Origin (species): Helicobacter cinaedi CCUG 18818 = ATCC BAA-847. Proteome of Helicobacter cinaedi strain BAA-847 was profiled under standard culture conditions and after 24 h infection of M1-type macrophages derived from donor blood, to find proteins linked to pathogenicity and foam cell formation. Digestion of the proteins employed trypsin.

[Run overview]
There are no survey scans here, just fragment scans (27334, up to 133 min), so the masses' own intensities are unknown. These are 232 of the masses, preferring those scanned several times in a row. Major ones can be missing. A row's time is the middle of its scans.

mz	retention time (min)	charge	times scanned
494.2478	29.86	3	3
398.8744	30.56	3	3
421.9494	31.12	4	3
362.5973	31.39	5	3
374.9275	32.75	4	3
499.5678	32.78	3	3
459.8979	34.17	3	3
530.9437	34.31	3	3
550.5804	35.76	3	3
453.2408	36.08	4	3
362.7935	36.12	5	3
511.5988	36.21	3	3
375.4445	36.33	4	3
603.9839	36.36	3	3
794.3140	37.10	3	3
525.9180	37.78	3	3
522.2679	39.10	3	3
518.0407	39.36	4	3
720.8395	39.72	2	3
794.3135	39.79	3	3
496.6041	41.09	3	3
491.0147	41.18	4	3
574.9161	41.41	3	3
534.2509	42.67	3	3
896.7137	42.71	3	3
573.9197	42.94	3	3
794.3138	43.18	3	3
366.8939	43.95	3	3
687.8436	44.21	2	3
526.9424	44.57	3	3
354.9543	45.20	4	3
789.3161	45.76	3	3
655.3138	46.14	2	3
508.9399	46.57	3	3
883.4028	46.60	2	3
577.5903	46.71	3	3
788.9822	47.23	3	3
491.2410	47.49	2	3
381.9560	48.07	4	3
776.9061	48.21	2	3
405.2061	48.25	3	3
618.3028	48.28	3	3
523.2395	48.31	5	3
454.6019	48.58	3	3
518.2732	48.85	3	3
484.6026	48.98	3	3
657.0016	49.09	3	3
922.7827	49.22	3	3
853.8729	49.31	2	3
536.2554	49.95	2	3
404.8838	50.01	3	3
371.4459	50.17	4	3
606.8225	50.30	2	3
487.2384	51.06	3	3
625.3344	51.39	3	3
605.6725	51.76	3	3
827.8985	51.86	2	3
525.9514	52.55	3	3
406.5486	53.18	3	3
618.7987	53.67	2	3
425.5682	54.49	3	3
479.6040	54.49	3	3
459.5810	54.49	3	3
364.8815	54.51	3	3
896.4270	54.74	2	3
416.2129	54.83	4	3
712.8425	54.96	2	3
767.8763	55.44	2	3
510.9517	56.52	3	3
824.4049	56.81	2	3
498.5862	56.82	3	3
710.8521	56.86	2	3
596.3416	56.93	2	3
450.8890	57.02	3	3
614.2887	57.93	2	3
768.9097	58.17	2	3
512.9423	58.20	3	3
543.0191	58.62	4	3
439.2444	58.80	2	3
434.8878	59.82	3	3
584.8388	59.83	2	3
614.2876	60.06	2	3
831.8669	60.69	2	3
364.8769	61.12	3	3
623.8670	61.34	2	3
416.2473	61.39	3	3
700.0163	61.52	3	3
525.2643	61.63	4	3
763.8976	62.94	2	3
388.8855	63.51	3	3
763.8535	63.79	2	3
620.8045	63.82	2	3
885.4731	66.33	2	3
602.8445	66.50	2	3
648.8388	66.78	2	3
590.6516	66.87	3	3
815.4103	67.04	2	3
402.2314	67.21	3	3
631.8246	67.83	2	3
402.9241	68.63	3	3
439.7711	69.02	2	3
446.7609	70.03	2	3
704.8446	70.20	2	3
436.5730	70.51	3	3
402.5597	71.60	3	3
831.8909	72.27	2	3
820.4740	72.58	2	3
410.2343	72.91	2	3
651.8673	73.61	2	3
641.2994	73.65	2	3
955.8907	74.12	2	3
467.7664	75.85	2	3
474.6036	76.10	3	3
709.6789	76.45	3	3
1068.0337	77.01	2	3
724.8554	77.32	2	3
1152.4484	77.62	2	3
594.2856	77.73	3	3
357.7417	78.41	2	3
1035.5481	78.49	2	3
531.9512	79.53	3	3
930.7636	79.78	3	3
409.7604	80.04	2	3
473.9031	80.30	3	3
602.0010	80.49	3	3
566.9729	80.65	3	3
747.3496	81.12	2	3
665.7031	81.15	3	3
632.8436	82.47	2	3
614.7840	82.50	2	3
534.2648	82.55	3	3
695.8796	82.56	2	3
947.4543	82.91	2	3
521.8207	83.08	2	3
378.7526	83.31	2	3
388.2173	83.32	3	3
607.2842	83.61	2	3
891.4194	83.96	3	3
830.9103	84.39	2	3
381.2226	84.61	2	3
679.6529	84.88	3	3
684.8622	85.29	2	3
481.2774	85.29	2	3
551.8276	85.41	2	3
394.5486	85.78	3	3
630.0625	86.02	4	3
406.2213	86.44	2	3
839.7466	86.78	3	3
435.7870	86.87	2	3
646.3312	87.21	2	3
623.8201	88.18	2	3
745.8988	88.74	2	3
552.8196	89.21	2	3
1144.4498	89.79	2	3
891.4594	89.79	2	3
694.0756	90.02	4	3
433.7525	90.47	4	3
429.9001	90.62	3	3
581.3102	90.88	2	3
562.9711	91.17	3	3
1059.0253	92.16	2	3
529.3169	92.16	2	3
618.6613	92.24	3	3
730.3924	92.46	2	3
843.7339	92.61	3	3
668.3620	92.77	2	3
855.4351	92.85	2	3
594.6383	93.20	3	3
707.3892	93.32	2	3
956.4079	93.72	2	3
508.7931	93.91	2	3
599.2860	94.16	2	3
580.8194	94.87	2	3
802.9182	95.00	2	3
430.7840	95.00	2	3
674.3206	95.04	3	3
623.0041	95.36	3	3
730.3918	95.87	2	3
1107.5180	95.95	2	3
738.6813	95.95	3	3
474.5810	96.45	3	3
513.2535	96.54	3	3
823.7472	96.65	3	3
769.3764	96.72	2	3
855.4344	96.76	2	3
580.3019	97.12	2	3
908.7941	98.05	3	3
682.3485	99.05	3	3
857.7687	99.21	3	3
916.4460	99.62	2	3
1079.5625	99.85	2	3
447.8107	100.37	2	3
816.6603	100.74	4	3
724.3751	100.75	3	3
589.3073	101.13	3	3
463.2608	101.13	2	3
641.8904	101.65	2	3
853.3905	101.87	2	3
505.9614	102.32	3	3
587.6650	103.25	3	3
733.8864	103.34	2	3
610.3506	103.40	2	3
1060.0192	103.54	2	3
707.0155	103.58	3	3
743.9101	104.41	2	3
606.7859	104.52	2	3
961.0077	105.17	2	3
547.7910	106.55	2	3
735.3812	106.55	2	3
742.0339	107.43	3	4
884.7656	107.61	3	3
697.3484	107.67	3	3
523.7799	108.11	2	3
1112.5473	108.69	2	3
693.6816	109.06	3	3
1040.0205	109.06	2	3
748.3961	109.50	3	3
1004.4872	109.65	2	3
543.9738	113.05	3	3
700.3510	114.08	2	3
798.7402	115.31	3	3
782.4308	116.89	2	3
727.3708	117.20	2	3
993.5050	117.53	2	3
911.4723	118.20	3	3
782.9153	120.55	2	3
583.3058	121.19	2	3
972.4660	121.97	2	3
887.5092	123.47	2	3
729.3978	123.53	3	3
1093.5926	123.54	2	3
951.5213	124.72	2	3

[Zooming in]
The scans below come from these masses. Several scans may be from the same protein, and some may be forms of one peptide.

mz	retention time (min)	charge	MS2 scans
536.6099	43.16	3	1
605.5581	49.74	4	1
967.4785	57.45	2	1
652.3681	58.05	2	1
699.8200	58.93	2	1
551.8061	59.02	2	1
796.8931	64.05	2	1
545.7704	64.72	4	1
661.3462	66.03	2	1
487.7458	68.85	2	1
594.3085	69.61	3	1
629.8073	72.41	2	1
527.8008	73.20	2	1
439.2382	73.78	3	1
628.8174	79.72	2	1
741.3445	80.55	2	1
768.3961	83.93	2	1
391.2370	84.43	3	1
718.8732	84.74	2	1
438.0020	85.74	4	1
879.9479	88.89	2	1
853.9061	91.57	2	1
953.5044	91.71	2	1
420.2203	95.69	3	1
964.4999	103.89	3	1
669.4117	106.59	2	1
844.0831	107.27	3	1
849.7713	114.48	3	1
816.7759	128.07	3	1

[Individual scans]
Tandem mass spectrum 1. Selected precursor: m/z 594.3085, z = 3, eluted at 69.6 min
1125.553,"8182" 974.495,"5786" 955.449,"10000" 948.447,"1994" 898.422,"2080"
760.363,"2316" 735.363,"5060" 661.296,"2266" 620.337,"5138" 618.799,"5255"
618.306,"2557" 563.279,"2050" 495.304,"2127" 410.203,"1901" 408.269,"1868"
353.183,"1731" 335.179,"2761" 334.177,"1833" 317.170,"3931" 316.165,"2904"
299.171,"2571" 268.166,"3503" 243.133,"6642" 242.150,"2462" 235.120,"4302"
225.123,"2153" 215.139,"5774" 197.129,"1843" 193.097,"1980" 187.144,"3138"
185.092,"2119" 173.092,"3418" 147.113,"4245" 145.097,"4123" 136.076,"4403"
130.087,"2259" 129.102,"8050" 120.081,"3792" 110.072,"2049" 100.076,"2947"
Putative peptide: ATLEIQGLGYDSSGNKK
Confidence: 0.90
Competing matches: nothing close
Fragment annotation: {"y1-H2O": 129.102, "y1-NH3": 130.087, "immonium Y": 136.076, "a2": 145.097, "y1": 147.113, "b2": 173.092, "TL-CO internal": 187.144, "TL-H2O internal": 197.129, "TL internal": 215.139, "LE-H2O internal": 225.123, "IQ internal": 242.150, "LE internal": 243.133, "b3-H2O": 268.166, "IQG internal": 299.171, "LGY internal": 334.177, "y11^2": 563.279, "y12-H2O^2": 618.306, "y12-NH3^2": 618.799, "y6": 620.337, "y7": 735.363, "y8": 898.422, "y9": 955.449, "y11": 1125.553}

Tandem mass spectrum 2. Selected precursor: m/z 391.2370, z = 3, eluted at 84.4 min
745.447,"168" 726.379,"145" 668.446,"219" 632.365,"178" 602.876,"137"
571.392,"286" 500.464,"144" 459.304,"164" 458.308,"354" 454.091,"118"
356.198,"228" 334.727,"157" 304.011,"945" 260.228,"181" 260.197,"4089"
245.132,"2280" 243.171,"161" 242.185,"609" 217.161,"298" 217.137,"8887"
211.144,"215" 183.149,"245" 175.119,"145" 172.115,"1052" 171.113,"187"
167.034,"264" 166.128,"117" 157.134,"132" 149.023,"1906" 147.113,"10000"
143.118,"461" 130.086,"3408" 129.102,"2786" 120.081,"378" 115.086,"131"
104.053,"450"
Putative peptide: ILEALKDEIK
Confidence: 0.99
Competing matches: nothing close
Fragment annotation: {"y1-H2O": 129.102, "y1-NH3": 130.086, "y1": 147.113, "y2-H2O": 242.185, "y2-NH3": 243.171, "y2": 260.197, "b6^2": 334.727, "y5": 632.365, "b6": 668.446, "y6": 745.447}

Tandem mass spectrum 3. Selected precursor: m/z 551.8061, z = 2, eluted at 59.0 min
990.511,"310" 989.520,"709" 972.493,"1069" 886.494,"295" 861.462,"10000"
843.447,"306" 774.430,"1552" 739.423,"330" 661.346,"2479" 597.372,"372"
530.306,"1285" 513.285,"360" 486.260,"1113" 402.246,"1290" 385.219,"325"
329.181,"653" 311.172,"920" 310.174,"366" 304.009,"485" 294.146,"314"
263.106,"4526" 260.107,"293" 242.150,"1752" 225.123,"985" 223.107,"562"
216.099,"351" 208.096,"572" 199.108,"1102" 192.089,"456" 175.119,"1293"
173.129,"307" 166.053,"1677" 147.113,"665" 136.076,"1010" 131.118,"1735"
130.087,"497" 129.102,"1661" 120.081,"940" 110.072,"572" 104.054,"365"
Putative peptide: IQSLMQGAVR
Confidence: 0.99
Competing matches: nothing close
Fragment annotation: {"immonium M": 104.054, "y1": 175.119, "QS internal": 216.099, "b2-NH3": 225.123, "b2": 242.150, "MQ internal": 260.107, "b3-H2O": 311.172, "b3": 329.181, "y4-NH3": 385.219, "y4": 402.246, "y9-H2O^2": 486.260, "y5": 530.306, "y6": 661.346, "y7": 774.430, "y8-H2O": 843.447, "y8": 861.462, "y9-NH3": 972.493, "y9": 989.520}

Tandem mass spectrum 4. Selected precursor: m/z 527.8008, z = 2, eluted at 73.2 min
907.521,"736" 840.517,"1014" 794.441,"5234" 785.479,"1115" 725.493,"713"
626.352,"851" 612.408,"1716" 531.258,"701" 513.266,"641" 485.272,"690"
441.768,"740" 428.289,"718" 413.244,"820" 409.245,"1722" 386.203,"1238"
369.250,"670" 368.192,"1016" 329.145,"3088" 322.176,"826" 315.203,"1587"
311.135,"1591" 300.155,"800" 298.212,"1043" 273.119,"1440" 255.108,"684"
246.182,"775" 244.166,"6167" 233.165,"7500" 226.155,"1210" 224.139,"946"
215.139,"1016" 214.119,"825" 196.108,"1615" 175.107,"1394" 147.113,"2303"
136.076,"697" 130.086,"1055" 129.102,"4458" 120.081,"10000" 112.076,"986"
Putative peptide: FIGNTLYVK
Confidence: 0.99
Competing matches: nothing close
Fragment annotation: {"immonium F": 120.081, "y1-H2O": 129.102, "y1-NH3": 130.086, "immonium Y": 136.076, "y1": 147.113, "TL internal": 215.139, "a2": 233.165, "y2": 246.182, "GNT-H2O internal": 255.108, "GNT internal": 273.119, "IGNT internal": 386.203, "y3": 409.245, "y7": 794.441, "y8": 907.521}

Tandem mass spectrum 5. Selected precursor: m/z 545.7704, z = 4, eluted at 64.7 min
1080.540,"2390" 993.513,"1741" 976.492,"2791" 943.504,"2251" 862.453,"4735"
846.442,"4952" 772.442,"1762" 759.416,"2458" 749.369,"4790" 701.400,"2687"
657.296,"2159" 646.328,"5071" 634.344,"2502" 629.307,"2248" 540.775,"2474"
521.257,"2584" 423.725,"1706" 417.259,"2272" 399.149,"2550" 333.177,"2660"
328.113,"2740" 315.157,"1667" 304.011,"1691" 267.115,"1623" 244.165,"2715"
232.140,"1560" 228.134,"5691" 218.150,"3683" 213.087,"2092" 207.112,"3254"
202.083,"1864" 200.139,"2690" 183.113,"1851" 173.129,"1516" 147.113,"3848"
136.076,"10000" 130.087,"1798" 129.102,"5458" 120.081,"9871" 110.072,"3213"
Putative peptide: YGGHEIQSNISFSINDNRK selected as M+1
Confidence: 0.90
Competing matches: nothing close
Fragment annotation: {"immonium H": 110.072, "immonium F": 120.081, "y1-H2O": 129.102, "y1-NH3": 130.087, "immonium Y": 136.076, "y1": 147.113, "NI-CO internal": 200.139, "SN internal": 202.083, "NI internal": 228.134, "y5-NH3^2": 315.157, "y3": 417.259, "y7^2": 423.725, "y9^2": 540.775, "y5-NH3": 629.307, "y5": 646.328, "b6": 657.296, "y6": 759.416, "y7": 846.442, "y8-NH3": 976.492, "y8": 993.513, "y9": 1080.540}

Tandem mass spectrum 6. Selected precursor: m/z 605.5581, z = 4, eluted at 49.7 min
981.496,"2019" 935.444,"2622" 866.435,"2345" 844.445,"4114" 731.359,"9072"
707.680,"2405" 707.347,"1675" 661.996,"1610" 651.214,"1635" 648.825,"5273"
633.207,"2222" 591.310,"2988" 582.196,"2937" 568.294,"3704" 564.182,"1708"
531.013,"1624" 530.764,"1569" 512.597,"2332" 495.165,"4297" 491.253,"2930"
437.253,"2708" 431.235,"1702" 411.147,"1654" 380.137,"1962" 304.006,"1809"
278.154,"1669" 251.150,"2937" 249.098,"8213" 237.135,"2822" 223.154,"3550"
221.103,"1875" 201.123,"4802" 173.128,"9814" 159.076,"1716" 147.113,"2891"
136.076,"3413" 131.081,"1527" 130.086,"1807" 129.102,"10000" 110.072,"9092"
Putative peptide: no peptide assigned

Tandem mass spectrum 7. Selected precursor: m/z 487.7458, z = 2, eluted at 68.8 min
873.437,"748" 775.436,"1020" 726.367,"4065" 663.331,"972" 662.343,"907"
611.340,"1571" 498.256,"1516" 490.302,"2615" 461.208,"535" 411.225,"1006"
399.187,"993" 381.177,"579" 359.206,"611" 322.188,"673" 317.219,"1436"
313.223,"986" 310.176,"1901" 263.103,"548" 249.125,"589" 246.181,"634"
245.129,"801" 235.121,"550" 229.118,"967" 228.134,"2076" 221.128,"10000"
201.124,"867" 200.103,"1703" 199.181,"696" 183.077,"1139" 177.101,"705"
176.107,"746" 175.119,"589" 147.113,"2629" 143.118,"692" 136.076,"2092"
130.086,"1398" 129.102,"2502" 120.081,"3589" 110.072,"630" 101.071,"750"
Putative peptide: TFDLSTYK
Confidence: 0.99
Competing matches: nothing close
Fragment annotation: {"immonium F": 120.081, "y1-H2O": 129.102, "y1-NH3": 130.086, "immonium Y": 136.076, "y1": 147.113, "LS internal": 201.124, "a2": 221.128, "DL internal": 229.118, "b2": 249.125, "FD internal": 263.103, "y2": 310.176, "y3": 411.225, "y4": 498.256, "y5": 611.340, "y6": 726.367, "y7": 873.437}

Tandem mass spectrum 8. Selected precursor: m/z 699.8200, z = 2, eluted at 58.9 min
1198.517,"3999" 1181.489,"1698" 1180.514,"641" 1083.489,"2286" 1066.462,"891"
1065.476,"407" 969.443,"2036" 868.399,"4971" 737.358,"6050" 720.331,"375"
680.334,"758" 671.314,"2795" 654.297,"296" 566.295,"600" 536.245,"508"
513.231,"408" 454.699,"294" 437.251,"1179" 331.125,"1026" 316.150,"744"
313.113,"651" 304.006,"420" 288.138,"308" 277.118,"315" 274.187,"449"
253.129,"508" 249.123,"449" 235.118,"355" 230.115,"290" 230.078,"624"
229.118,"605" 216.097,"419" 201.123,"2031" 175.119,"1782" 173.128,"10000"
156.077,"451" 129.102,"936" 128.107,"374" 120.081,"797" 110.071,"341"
Putative peptide: SIDNTMGNEYVR
Confidence: 0.99
Competing matches: nothing close
Fragment annotation: {"a2": 173.128, "y1": 175.119, "b2": 201.123, "NT internal": 216.097, "ID internal": 229.118, "DN internal": 230.078, "y2": 274.187, "DNT-H2O internal": 313.113, "b3": 316.150, "DNT internal": 331.125, "y3": 437.251, "b5-H2O": 513.231, "y4": 566.295, "y5": 680.334, "y6-NH3": 720.331, "y6": 737.358, "y7": 868.399, "y8": 969.443, "y9-H2O": 1065.476, "y9-NH3": 1066.462, "y9": 1083.489, "y10-H2O": 1180.514, "y10-NH3": 1181.489, "y10": 1198.517}

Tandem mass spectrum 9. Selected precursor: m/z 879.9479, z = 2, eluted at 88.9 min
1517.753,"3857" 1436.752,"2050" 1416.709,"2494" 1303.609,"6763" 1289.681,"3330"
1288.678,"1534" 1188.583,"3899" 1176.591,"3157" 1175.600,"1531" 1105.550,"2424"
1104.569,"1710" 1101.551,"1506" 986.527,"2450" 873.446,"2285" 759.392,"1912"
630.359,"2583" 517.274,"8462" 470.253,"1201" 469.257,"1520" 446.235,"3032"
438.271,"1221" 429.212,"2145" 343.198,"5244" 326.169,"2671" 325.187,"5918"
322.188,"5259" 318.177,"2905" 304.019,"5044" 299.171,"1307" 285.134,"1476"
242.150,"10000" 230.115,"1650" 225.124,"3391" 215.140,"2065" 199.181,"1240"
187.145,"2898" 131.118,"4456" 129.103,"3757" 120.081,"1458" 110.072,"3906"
Putative peptide: IQTIDSDLNEIAQGNK
Confidence: 0.99
Competing matches: nothing close
Fragment annotation: {"y1-H2O": 129.103, "TI-CO internal": 187.145, "TI internal": 215.140, "b2-NH3": 225.124, "QT internal": 230.115, "b2": 242.150, "y3": 318.177, "b3-H2O": 325.187, "b3-NH3": 326.169, "b3": 343.198, "y4-NH3": 429.212, "b4-H2O": 438.271, "y4": 446.235, "y5": 517.274, "y6": 630.359, "y7": 759.392, "y8": 873.446, "y9": 986.527, "y10": 1101.551, "y11": 1188.583, "y12": 1303.609, "y13": 1416.709, "y14": 1517.753}

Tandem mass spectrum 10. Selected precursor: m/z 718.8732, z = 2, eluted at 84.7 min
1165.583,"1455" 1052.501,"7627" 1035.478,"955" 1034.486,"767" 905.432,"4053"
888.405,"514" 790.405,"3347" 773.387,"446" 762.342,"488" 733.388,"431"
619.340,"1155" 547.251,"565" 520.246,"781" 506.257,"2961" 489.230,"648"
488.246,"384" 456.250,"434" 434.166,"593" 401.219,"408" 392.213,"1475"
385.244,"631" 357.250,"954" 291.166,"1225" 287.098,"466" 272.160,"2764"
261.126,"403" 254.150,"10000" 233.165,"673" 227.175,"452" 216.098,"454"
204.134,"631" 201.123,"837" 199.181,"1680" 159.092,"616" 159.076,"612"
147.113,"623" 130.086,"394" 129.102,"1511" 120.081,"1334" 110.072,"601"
Putative peptide: ASLIFDGNINTSGK
Confidence: 0.99
Competing matches: nothing close
Fragment annotation: {"immonium F": 120.081, "y1-H2O": 129.102, "y1-NH3": 130.086, "y1": 147.113, "b2": 159.076, "LI-CO internal": 199.181, "SL internal": 201.123, "y2": 204.134, "NT internal": 216.098, "LI internal": 227.175, "b3-H2O": 254.150, "b3": 272.160, "DGN internal": 287.098, "y3": 291.166, "a4": 357.250, "b4": 385.244, "y4": 392.213, "FDGN internal": 434.166, "y5-H2O": 488.246, "y5-NH3": 489.230, "y5": 506.257, "y6": 619.340, "y7": 733.388, "y8": 790.405, "y9-NH3": 888.405, "y9": 905.432, "y10-H2O": 1034.486, "y10-NH3": 1035.478, "y10": 1052.501, "y11": 1165.583}

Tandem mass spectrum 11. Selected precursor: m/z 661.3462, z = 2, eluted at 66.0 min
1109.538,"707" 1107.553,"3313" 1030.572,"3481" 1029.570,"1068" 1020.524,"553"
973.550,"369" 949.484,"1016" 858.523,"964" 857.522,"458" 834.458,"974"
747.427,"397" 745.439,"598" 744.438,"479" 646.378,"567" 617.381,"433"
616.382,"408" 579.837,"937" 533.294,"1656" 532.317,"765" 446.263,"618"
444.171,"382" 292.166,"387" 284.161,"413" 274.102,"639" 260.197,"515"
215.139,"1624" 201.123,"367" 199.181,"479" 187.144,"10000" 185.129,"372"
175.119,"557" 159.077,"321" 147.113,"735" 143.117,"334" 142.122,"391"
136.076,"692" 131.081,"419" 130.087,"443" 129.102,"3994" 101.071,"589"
Putative peptide: TISADSTISGELK
Confidence: 0.99
Competing matches: nothing close
Fragment annotation: {"y1-H2O": 129.102, "y1-NH3": 130.087, "SA-CO internal": 131.081, "y1": 147.113, "SA internal": 159.077, "a2": 187.144, "IS internal": 201.123, "b2": 215.139, "y2": 260.197, "SAD internal": 274.102, "b3-H2O": 284.161, "y4": 446.263, "y5": 533.294, "y6": 646.378, "y7": 747.427, "y8": 834.458, "y9": 949.484, "y10": 1020.524, "y11": 1107.553}
Another precursor seems to contribute: YKGDIQSLIQR (2+, m/z 660.87): y1 175.119, b2 292.166, y5 616.382, y6 744.438, y7 857.522, y9 1029.570

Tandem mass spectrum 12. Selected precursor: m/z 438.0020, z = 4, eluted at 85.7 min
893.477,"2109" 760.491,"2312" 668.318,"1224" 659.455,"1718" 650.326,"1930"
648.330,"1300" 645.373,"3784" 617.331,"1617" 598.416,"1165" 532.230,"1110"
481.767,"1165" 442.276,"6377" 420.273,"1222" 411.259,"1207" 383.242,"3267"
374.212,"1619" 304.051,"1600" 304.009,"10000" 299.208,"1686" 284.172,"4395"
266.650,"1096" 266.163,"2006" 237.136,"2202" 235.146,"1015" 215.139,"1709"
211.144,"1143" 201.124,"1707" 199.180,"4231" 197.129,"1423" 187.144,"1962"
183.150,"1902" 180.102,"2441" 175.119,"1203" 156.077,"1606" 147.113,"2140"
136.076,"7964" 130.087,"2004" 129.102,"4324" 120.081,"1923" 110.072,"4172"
Putative peptide: no reliable match

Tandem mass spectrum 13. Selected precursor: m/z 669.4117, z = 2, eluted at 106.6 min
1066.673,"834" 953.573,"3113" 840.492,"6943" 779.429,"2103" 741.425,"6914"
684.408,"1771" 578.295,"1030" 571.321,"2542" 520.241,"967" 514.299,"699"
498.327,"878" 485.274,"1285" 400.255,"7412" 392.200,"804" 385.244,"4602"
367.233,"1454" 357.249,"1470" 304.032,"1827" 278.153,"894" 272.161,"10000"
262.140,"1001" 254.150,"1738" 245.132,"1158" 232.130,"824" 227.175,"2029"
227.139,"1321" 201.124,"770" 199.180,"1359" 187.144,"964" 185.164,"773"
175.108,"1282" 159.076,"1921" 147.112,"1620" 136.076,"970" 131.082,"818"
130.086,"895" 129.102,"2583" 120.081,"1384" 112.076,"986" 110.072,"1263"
Putative peptide: SALLIVGLGNPGVK
Confidence: 0.99
Competing matches: nothing close
Fragment annotation: {"y1-H2O": 129.102, "y1-NH3": 130.086, "a2": 131.082, "y1": 147.112, "b2": 159.076, "LL-CO internal": 199.180, "LL internal": 227.175, "b3-H2O": 254.150, "b3": 272.161, "a4": 357.249, "b4-H2O": 367.233, "b4": 385.244, "y4": 400.255, "b5": 498.327, "y5": 514.299, "y6": 571.321, "y7": 684.408, "y8": 741.425, "y9": 840.492, "y10": 953.573}

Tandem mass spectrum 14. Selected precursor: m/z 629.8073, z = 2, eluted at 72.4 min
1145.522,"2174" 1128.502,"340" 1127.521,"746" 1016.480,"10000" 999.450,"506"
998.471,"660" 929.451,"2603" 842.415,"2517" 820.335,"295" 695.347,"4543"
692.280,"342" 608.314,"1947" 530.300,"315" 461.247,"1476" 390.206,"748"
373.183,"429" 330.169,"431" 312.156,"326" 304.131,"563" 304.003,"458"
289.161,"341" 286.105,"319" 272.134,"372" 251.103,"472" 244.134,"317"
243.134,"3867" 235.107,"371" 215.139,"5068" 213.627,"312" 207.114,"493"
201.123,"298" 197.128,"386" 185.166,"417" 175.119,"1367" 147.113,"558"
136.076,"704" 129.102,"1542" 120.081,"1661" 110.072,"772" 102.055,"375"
Putative peptide: IESSFSFATNR
Confidence: 0.99
Competing matches: nothing close
Fragment annotation: {"immonium E": 102.055, "immonium F": 120.081, "y1": 175.119, "SF-CO internal": 207.114, "a2": 215.139, "SF internal": 235.107, "b2": 243.134, "y2-NH3": 272.134, "y2": 289.161, "b3-H2O": 312.156, "b3": 330.169, "y3-NH3": 373.183, "y3": 390.206, "y4": 461.247, "y5": 608.314, "y6": 695.347, "y7": 842.415, "y8": 929.451, "y9-H2O": 998.471, "y9-NH3": 999.450, "y9": 1016.480, "y10-H2O": 1127.521, "y10-NH3": 1128.502, "y10": 1145.522}

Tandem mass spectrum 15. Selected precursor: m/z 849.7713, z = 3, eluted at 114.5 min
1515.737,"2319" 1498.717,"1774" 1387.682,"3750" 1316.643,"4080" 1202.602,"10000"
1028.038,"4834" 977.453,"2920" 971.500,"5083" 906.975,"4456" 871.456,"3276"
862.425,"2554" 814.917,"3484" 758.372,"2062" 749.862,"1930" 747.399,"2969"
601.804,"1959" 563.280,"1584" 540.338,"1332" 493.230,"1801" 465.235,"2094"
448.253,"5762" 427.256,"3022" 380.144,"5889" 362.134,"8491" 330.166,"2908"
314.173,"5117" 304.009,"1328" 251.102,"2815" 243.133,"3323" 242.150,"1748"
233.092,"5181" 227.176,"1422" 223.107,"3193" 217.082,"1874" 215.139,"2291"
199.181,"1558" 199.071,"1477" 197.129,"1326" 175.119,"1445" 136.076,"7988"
Putative peptide: YSEILEALIQANPKDDAIDTATR
Confidence: 0.99
Competing matches: nothing close
Fragment annotation: {"immonium Y": 136.076, "y1": 175.119, "SE-H2O internal": 199.071, "IL-CO internal": 199.181, "EI-CO internal": 215.139, "SE internal": 217.082, "a2": 223.107, "IL internal": 227.176, "b2-H2O": 233.092, "IQ internal": 242.150, "EI internal": 243.133, "b2": 251.102, "LEA internal": 314.173, "SEI internal": 330.166, "b3-H2O": 362.134, "b3": 380.144, "ILEA internal": 427.256, "y4": 448.253, "a4": 465.235, "b4": 493.230, "y5": 563.280, "y11^2": 601.804, "y7": 747.399, "y14-NH3^2": 749.862, "y14^2": 758.372, "y15^2": 814.917, "y8": 862.425, "y16^2": 871.456, "y17^2": 906.975, "y18^2": 971.500, "y9": 977.453, "y19^2": 1028.038, "y11": 1202.602, "y12": 1316.643, "y13": 1387.682, "y14-NH3": 1498.717, "y14": 1515.737}

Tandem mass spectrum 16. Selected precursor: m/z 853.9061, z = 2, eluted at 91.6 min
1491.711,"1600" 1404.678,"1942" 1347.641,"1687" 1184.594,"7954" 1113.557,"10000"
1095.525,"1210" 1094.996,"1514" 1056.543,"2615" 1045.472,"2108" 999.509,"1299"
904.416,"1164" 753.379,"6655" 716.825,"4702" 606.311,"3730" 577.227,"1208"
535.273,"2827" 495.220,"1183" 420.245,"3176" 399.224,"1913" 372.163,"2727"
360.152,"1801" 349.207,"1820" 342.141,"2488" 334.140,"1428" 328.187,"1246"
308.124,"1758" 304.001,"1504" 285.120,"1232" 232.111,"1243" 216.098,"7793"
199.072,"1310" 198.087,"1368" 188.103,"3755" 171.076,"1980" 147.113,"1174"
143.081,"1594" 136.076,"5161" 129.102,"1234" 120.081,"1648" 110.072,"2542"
Putative peptide: NTSGYAGGFVFADATTK
Confidence: 0.99
Competing matches: nothing close
Fragment annotation: {"immonium F": 120.081, "y1-H2O": 129.102, "immonium Y": 136.076, "y1": 147.113, "a2": 188.103, "b2-H2O": 198.087, "b2-NH3": 199.072, "b2": 216.098, "b3-H2O": 285.120, "SGY internal": 308.124, "FAD internal": 334.140, "b4-H2O": 342.141, "y3": 349.207, "b4": 360.152, "y4": 420.245, "y5": 535.273, "b6-NH3": 577.227, "y6": 606.311, "y7": 753.379, "y9": 999.509, "y10": 1056.543, "y11": 1113.557, "y12": 1184.594, "y14": 1404.678, "y15": 1491.711}

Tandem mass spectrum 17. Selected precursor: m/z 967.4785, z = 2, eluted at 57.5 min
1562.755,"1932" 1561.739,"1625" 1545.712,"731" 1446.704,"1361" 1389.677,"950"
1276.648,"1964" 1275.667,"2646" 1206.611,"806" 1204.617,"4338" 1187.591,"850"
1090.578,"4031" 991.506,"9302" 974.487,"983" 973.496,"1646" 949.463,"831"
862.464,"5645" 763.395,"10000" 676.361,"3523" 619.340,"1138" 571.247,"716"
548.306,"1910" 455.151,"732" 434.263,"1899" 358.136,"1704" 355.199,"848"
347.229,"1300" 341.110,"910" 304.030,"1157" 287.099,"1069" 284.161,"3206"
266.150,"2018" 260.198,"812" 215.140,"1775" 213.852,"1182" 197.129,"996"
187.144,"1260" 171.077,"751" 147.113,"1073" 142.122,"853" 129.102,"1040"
Putative peptide: LTSAN(deam)GNANVEVSGANSSLK
Confidence: 0.90
Competing matches: nothing close
Fragment annotation: {"y1-H2O": 129.102, "y1": 147.113, "a2": 187.144, "b2-H2O": 197.129, "b2": 215.140, "y2": 260.198, "b3-H2O": 284.161, "N(deam)GN internal": 287.099, "y3": 347.229, "b4-H2O": 355.199, "AN(deam)GN internal": 358.136, "y4": 434.263, "y5": 548.306, "y6": 619.340, "y7": 676.361, "y8": 763.395, "y9": 862.464, "y10-H2O": 973.496, "y10-NH3": 974.487, "y10": 991.506, "y11": 1090.578, "y12-NH3": 1187.591, "y12": 1204.617, "y13": 1275.667, "y14": 1389.677, "y15": 1446.704, "y16": 1561.739, "y16 M+1": 1562.755}

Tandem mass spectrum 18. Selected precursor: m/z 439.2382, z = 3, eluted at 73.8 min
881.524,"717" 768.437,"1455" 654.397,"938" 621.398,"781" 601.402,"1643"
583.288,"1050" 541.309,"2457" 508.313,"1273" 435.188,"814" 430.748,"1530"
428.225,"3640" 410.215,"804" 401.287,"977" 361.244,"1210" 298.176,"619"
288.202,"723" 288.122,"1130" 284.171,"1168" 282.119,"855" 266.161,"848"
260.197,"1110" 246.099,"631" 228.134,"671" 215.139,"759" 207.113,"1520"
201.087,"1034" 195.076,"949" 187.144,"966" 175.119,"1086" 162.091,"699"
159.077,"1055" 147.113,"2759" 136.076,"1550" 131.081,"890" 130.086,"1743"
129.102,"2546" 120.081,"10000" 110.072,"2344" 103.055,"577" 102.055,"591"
Putative peptide: FSAEINLIGSHK
Confidence: 0.99
Competing matches: nothing close
Fragment annotation: {"immonium E": 102.055, "immonium H": 110.072, "immonium F": 120.081, "y1-H2O": 129.102, "y1-NH3": 130.086, "SA-CO internal": 131.081, "y1": 147.113, "SA internal": 159.077, "AE internal": 201.087, "a2": 207.113, "IN internal": 228.134, "y2-H2O": 266.161, "GSH internal": 282.119, "y2": 284.171, "y4-H2O": 410.215, "y4": 428.225, "b4": 435.188, "y5": 541.309, "y6": 654.397, "y7": 768.437, "y8": 881.524}

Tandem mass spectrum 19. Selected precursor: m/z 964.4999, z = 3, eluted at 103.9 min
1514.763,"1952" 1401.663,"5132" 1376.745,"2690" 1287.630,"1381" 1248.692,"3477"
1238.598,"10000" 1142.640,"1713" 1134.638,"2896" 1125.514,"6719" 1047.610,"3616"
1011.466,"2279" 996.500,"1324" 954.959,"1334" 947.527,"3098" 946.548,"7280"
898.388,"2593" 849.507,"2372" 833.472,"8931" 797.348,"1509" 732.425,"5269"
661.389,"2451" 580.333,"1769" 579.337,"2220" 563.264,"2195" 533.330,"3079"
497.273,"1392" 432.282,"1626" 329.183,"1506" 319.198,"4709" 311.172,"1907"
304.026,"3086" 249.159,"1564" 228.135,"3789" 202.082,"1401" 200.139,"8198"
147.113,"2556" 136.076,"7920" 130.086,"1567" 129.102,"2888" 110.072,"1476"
Putative peptide: NITLDSTHNEIYLGANSTLTAQTITAK selected as M+1
Confidence: 0.99
Competing matches: nothing close
Fragment annotation: {"immonium H": 110.072, "y1-H2O": 129.102, "y1-NH3": 130.086, "immonium Y": 136.076, "y1": 147.113, "a2": 200.139, "NS internal": 202.082, "b2": 228.135, "b3-H2O": 311.172, "y3": 319.198, "b3": 329.183, "y4": 432.282, "y5": 533.330, "b10^2": 563.264, "y6": 661.389, "y7": 732.425, "y8": 833.472, "y9": 946.548, "y10": 1047.610, "b10": 1125.514, "y11": 1134.638, "b11": 1238.598, "y12": 1248.692, "y14": 1376.745, "b12": 1401.663, "b13": 1514.763}

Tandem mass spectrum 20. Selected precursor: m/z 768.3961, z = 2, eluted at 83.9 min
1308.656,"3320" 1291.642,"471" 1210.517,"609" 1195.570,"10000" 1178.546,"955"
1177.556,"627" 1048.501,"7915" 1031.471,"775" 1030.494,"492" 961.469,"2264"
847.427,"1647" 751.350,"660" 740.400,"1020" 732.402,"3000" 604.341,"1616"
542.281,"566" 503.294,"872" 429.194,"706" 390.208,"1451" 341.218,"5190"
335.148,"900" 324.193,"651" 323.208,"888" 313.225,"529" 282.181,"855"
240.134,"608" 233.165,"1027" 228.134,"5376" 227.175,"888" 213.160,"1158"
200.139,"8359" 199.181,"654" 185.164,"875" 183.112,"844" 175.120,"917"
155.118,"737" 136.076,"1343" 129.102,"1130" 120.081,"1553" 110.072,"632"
Putative peptide: NLLFSNDQTINTR
Confidence: 0.99
Competing matches: nothing close
Fragment annotation: {"immonium F": 120.081, "y1": 175.120, "LL-CO internal": 199.181, "a2": 200.139, "LL internal": 227.175, "b2": 228.134, "a3": 313.225, "b3-H2O": 323.208, "b3-NH3": 324.193, "b3": 341.218, "y3": 390.208, "y4": 503.294, "y5": 604.341, "y6": 732.402, "y7": 847.427, "y8": 961.469, "y9-H2O": 1030.494, "y9-NH3": 1031.471, "y9": 1048.501, "y10-H2O": 1177.556, "y10-NH3": 1178.546, "y10": 1195.570, "y11": 1308.656}

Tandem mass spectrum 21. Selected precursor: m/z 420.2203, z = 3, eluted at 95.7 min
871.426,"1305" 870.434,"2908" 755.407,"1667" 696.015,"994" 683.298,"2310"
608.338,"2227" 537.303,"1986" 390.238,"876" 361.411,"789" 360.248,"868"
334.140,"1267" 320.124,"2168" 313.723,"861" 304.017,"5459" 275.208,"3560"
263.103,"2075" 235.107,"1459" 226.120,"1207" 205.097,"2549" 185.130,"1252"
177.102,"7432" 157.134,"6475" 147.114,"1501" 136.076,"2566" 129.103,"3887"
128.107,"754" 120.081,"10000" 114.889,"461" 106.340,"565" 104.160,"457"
Putative peptide: ALGFDFAFDKK
Confidence: 0.99
Competing matches: nothing close
Fragment annotation: {"immonium F": 120.081, "y1-H2O": 129.103, "y1": 147.114, "a2": 157.134, "GF-CO internal": 177.102, "b2": 185.130, "GF internal": 205.097, "FD-CO internal": 235.107, "FD internal": 263.103, "y2": 275.208, "GFD internal": 320.124, "DFA internal": 334.140, "y3": 390.238, "y4": 537.303, "y5": 608.338, "y6": 755.407, "y7": 870.434}

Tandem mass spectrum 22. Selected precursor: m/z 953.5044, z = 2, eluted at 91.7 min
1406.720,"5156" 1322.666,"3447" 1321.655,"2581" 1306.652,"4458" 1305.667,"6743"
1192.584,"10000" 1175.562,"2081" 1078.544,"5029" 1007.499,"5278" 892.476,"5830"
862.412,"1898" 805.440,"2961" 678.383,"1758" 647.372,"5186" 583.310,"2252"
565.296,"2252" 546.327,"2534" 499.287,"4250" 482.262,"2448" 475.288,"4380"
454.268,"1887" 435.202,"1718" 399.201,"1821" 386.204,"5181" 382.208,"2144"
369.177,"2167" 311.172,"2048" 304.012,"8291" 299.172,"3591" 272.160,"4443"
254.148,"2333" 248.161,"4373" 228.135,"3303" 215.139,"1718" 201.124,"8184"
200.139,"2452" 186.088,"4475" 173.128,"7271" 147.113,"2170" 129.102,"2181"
Putative peptide: SLANLTLNADSSATANITK selected as M+1
Confidence: 0.99
Competing matches: nothing close
Fragment annotation: {"y1-H2O": 129.102, "y1": 147.113, "a2": 173.128, "AN internal": 186.088, "NL-CO internal": 200.139, "b2": 201.124, "LT internal": 215.139, "NL internal": 228.135, "y2": 248.161, "b3-H2O": 254.148, "b3": 272.160, "LAN internal": 299.172, "b4-NH3": 369.177, "b4": 386.204, "y4": 475.288, "b5-NH3": 482.262, "b5": 499.287, "y5": 546.327, "b6-NH3": 583.310, "y6": 647.372, "y8": 805.440, "y9": 892.476, "y10": 1007.499, "y11": 1078.544, "y12-NH3": 1175.562, "y12": 1192.584, "y13": 1305.667, "y14": 1406.720}

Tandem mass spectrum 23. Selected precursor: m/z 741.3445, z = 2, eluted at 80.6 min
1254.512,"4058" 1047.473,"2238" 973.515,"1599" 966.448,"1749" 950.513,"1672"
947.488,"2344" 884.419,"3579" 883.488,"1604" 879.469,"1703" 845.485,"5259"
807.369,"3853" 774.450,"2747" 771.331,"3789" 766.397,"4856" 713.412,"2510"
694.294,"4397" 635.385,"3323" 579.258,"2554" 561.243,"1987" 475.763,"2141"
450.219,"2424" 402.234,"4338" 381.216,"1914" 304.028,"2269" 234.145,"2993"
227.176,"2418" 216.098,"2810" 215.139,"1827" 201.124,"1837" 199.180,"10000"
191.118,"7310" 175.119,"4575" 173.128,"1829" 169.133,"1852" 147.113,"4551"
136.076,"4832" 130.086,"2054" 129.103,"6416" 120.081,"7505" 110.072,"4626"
Putative peptide: AFNTYLC(cam)ETYAK selected as M+1
Confidence: 0.90
Competing matches: nothing close
Fragment annotation: {"immonium F": 120.081, "y1-H2O": 129.103, "y1-NH3": 130.086, "immonium Y": 136.076, "y1": 147.113, "a2": 191.118, "y2-NH3": 201.124, "y3": 381.216, "b5-H2O": 579.258, "y6": 771.331, "y7": 884.419, "y8": 1047.473}

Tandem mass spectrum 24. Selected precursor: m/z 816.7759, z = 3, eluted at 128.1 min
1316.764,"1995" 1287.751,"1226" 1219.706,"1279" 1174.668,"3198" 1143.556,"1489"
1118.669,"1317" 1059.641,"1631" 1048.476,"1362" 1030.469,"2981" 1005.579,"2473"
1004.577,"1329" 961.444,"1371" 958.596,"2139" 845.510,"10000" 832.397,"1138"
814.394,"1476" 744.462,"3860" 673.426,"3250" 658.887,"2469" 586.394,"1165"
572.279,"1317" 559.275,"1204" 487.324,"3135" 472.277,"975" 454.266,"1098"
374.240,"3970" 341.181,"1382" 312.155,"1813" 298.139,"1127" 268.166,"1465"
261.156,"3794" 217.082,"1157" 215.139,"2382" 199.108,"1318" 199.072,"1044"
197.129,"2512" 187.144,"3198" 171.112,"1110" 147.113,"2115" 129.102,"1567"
Putative peptide: ITASGESSVESLLDTITASVILNK
Confidence: 0.99
Competing matches: nothing close
Fragment annotation: {"y1-H2O": 129.102, "y1": 147.113, "a2": 187.144, "b2-H2O": 197.129, "ES-H2O internal": 199.072, "b2": 215.139, "ES internal": 217.082, "y2": 261.156, "b3-H2O": 268.166, "y3": 374.240, "y4": 487.324, "b6": 559.275, "y5": 586.394, "y6": 673.426, "y7": 744.462, "b9-H2O": 814.394, "y8": 845.510, "y9": 958.596, "b10": 961.444, "b11-H2O": 1030.469, "b11": 1048.476, "y10": 1059.641, "b12-H2O": 1143.556, "y11": 1174.668, "y12": 1287.751}

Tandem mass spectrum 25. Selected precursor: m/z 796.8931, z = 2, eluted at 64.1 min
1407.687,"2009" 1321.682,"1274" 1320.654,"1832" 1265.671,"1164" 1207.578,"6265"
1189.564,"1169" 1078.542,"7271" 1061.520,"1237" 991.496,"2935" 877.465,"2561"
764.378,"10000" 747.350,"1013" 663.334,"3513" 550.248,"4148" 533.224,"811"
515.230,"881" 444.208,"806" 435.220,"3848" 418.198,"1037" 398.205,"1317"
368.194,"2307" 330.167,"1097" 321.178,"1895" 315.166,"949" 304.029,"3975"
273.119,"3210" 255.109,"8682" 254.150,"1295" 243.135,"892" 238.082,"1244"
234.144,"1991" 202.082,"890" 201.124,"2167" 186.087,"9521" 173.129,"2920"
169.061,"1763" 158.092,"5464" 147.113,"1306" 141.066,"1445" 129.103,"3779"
Putative peptide: NASLESNITLDNSSK
Confidence: 0.99
Competing matches: nothing close
Fragment annotation: {"y1-H2O": 129.103, "y1": 147.113, "a2": 158.092, "b2-NH3": 169.061, "SL-CO internal": 173.129, "b2": 186.087, "SL internal": 201.124, "SN internal": 202.082, "y2": 234.144, "LE internal": 243.135, "b3-H2O": 255.109, "b3": 273.119, "SNI internal": 315.166, "y3": 321.178, "SLE internal": 330.167, "b4-H2O": 368.194, "y4-NH3": 418.198, "y4": 435.220, "LESN internal": 444.208, "y5-NH3": 533.224, "y5": 550.248, "y6": 663.334, "y7-NH3": 747.350, "y7": 764.378, "y8": 877.465, "y9": 991.496, "y10-NH3": 1061.520, "y10": 1078.542, "y11-H2O": 1189.564, "y11": 1207.578, "y12": 1320.654, "y13": 1407.687}

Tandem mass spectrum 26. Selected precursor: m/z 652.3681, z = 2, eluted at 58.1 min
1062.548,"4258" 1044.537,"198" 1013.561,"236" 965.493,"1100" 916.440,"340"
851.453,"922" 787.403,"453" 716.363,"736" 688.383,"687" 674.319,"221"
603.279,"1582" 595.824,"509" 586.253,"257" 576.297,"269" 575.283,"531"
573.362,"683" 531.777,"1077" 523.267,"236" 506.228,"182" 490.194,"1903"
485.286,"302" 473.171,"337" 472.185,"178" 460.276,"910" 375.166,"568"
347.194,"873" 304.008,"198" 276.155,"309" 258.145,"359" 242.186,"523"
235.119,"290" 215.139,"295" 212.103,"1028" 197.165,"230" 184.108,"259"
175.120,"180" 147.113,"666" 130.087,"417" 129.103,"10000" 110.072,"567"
Putative peptide: IKPNYDIIAEK
Confidence: 0.99
Competing matches: nothing close
Fragment annotation: {"y1-H2O": 129.103, "y1-NH3": 130.087, "y1": 147.113, "b2": 242.186, "y2-H2O": 258.145, "y2": 276.155, "y3": 347.194, "PNY internal": 375.166, "y4": 460.276, "PNYD internal": 490.194, "NYDI internal": 506.228, "y9-NH3^2": 523.267, "y9^2": 531.777, "y5": 573.362, "y10^2": 595.824, "PNYDI internal": 603.279, "y6": 688.383, "PNYDII internal": 716.363, "y7": 851.453, "y8": 965.493, "y9-H2O": 1044.537, "y9": 1062.548}

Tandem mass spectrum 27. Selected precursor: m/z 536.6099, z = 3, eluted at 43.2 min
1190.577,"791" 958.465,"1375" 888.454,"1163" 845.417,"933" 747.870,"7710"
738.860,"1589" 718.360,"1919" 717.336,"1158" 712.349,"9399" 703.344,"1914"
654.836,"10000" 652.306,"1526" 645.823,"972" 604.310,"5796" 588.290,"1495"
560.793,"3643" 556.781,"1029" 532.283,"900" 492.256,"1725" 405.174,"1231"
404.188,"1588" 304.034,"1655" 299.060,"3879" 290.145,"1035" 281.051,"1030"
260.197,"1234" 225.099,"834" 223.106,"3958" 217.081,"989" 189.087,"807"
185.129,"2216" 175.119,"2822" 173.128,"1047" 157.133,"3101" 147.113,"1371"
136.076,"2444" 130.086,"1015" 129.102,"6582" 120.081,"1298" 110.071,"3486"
Putative peptide: IADTSGGTGISRPYGR
Confidence: 0.99
Competing matches: nothing close
Fragment annotation: {"immonium Y": 136.076, "a2": 157.133, "y1": 175.119, "b2": 185.129, "TS internal": 189.087, "DT internal": 217.081, "y4": 492.256, "y10^2": 532.283, "y11^2": 560.793, "y12^2": 604.310, "y13^2": 654.836, "y14-H2O^2": 703.344, "y14^2": 712.349, "y6-NH3": 718.360, "y15-H2O^2": 738.860, "y15^2": 747.870, "y12-NH3": 1190.577}

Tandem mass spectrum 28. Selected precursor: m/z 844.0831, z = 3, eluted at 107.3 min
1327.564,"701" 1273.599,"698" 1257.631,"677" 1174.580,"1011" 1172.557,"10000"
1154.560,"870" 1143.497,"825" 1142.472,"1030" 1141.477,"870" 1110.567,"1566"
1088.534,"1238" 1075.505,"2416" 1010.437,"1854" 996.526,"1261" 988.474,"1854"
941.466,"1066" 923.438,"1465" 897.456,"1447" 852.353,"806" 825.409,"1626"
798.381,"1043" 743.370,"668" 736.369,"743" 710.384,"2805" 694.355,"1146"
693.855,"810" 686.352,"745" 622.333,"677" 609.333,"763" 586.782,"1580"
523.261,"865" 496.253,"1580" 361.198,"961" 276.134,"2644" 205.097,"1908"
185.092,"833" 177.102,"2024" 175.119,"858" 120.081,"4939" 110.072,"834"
Putative peptide: GFAVTANHVVNFTPSYDTLGTYR
Confidence: 0.99
Competing matches: nothing close
Fragment annotation: {"immonium H": 110.072, "immonium F": 120.081, "y1": 175.119, "a2": 177.102, "PS internal": 185.092, "b2": 205.097, "b3": 276.134, "y4": 496.253, "y10^2": 586.782, "y5": 609.333, "y6": 710.384, "b8": 798.381, "y7": 825.409, "b9": 897.456, "y8": 988.474, "b10": 996.526, "y9": 1075.505, "b11": 1110.567, "y10": 1172.557, "b12": 1257.631, "y11": 1273.599}
Another precursor seems to contribute: RAIDTEGPTFINAMSAC(cam)TTEWR (3+, m/z 843.06): y2 361.198, b7 743.370, b9 941.466, y8 1010.437, b10 1088.534, y9 1141.477

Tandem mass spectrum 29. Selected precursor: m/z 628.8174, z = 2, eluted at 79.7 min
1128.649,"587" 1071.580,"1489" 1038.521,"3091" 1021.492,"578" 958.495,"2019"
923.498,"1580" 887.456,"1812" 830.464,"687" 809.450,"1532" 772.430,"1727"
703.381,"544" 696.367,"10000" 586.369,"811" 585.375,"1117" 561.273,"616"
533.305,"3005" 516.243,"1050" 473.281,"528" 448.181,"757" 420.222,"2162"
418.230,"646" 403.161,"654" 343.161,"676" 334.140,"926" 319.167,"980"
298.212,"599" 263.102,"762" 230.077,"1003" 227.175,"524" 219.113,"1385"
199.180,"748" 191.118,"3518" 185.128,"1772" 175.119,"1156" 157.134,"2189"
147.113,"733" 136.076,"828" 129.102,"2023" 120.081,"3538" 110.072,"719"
Putative peptide: AFDNIYITSGR
Confidence: 0.99
Competing matches: nothing close
Fragment annotation: {"immonium F": 120.081, "immonium Y": 136.076, "y1": 175.119, "a2": 191.118, "b2": 219.113, "DN internal": 230.077, "FD internal": 263.102, "b3": 334.140, "DNI internal": 343.161, "y4": 420.222, "b4": 448.181, "y5": 533.305, "y6": 696.367, "y7": 809.450, "y8": 923.498, "y9-NH3": 1021.492, "y9": 1038.521}

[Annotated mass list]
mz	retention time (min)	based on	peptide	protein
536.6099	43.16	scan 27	IADTSGGTGISRPYGR	Outer membrane autotransporter barrel domain protein (A0AAI8MPF4)
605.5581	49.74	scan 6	unknown	-
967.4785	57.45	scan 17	LTSAN(deam)GNANVEVSGANSSLK	Outer membrane autotransporter barrel domain protein (A0AAI8MPF4)
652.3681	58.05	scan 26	IKPNYDIIAEK	Outer membrane autotransporter barrel domain protein (A0AAI8MPF4)
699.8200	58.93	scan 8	SIDNTMGNEYVR	pth
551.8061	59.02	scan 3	IQSLMQGAVR	Outer membrane autotransporter barrel domain protein (A0AAI8MPF4)
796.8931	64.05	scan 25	NASLESNITLDNSSK	Outer membrane autotransporter barrel domain protein (A0AAI8MPF4)
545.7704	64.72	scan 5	YGGHEIQSNISFSINDNRK selected as M+1	Outer membrane autotransporter barrel domain protein (A0AAI8MPF4)
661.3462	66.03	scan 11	TISADSTISGELK	Outer membrane autotransporter barrel domain protein (A0AAI8MPF4)
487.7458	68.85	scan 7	TFDLSTYK	Outer membrane autotransporter barrel domain protein (A0AAI8MPF4)
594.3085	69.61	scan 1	ATLEIQGLGYDSSGNKK	Outer membrane autotransporter barrel domain protein (A0AAI8MPF4)
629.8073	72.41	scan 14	IESSFSFATNR	pth
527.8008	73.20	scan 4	FIGNTLYVK	Outer membrane autotransporter barrel domain protein (A0AAI8MPF4)
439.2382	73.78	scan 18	FSAEINLIGSHK	Outer membrane autotransporter barrel domain protein (A0AAI8MPF4)
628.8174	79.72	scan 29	AFDNIYITSGR	Outer membrane autotransporter barrel domain protein (A0AAI8MPF4)
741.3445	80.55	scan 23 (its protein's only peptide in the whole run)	AFNTYLC(cam)ETYAK selected as M+1	Capsular biosynthesis protein (A0AAI8QI89) (rests on one peptide)
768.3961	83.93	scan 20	NLLFSNDQTINTR	Outer membrane autotransporter barrel domain protein (A0AAI8MPF4)
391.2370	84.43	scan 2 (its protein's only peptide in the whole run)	ILEALKDEIK	Capsular biosynthesis protein (A0AAI8QI89) (rests on one peptide)
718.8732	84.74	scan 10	ASLIFDGNINTSGK	Outer membrane autotransporter barrel domain protein (A0AAI8MPF4)
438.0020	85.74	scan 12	unknown	-
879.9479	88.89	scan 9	IQTIDSDLNEIAQGNK	Outer membrane autotransporter barrel domain protein (A0AAI8MPF4)
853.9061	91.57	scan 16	NTSGYAGGFVFADATTK	Outer membrane autotransporter barrel domain protein (A0AAI8MPF4)
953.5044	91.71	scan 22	SLANLTLNADSSATANITK selected as M+1	Outer membrane autotransporter barrel domain protein (A0AAI8MPF4)
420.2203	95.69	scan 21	ALGFDFAFDKK	pth
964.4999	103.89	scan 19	NITLDSTHNEIYLGANSTLTAQTITAK selected as M+1	Outer membrane autotransporter barrel domain protein (A0AAI8MPF4)
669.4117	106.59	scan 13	SALLIVGLGNPGVK	pth
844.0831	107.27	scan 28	GFAVTANHVVNFTPSYDTLGTYR	Outer membrane autotransporter barrel domain protein (A0AAI8MPF4)
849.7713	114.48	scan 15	YSEILEALIQANPKDDAIDTATR	Outer membrane autotransporter barrel domain protein (A0AAI8MPF4)
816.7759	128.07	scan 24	ITASGESSVESLLDTITASVILNK	Outer membrane autotransporter barrel domain protein (A0AAI8MPF4)

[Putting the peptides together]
- Scans 1, 3, 4, 5, 7, 9, 10, 11, 15, 16, 17, 18, 19, 20, 22, 24, 25, 26, 27, 28 and 29: 21 peptides of Outer membrane autotransporter barrel domain protein (HCBAA847_2101, A0AAI8MPF4). These scans cover residues 49-95, 346-362, 448-458, 537-553, 621-634, 714-728, 884-894, 1011-1030, 1081-1104, 1123-1168, 1292-1304, 1392-1400, 1423-1445, 1456-1471, 1477-1489, 1515-1524, 1620-1638 and 1760-1771 of its 1804 residues.
- Scans 2 and 23: 2 peptides of Capsular biosynthesis protein (HCBAA847_2323, A0AAI8QI89). These scans cover residues 22-31 and 171-182 of its 422 residues.
- Scans 8, 13, 14 and 21: 4 peptides of Peptidyl-tRNA hydrolase (pth, A0AAI8MMN2). These scans cover residues 2-15, 34-44, 117-128 and 229-239 of its 243 residues.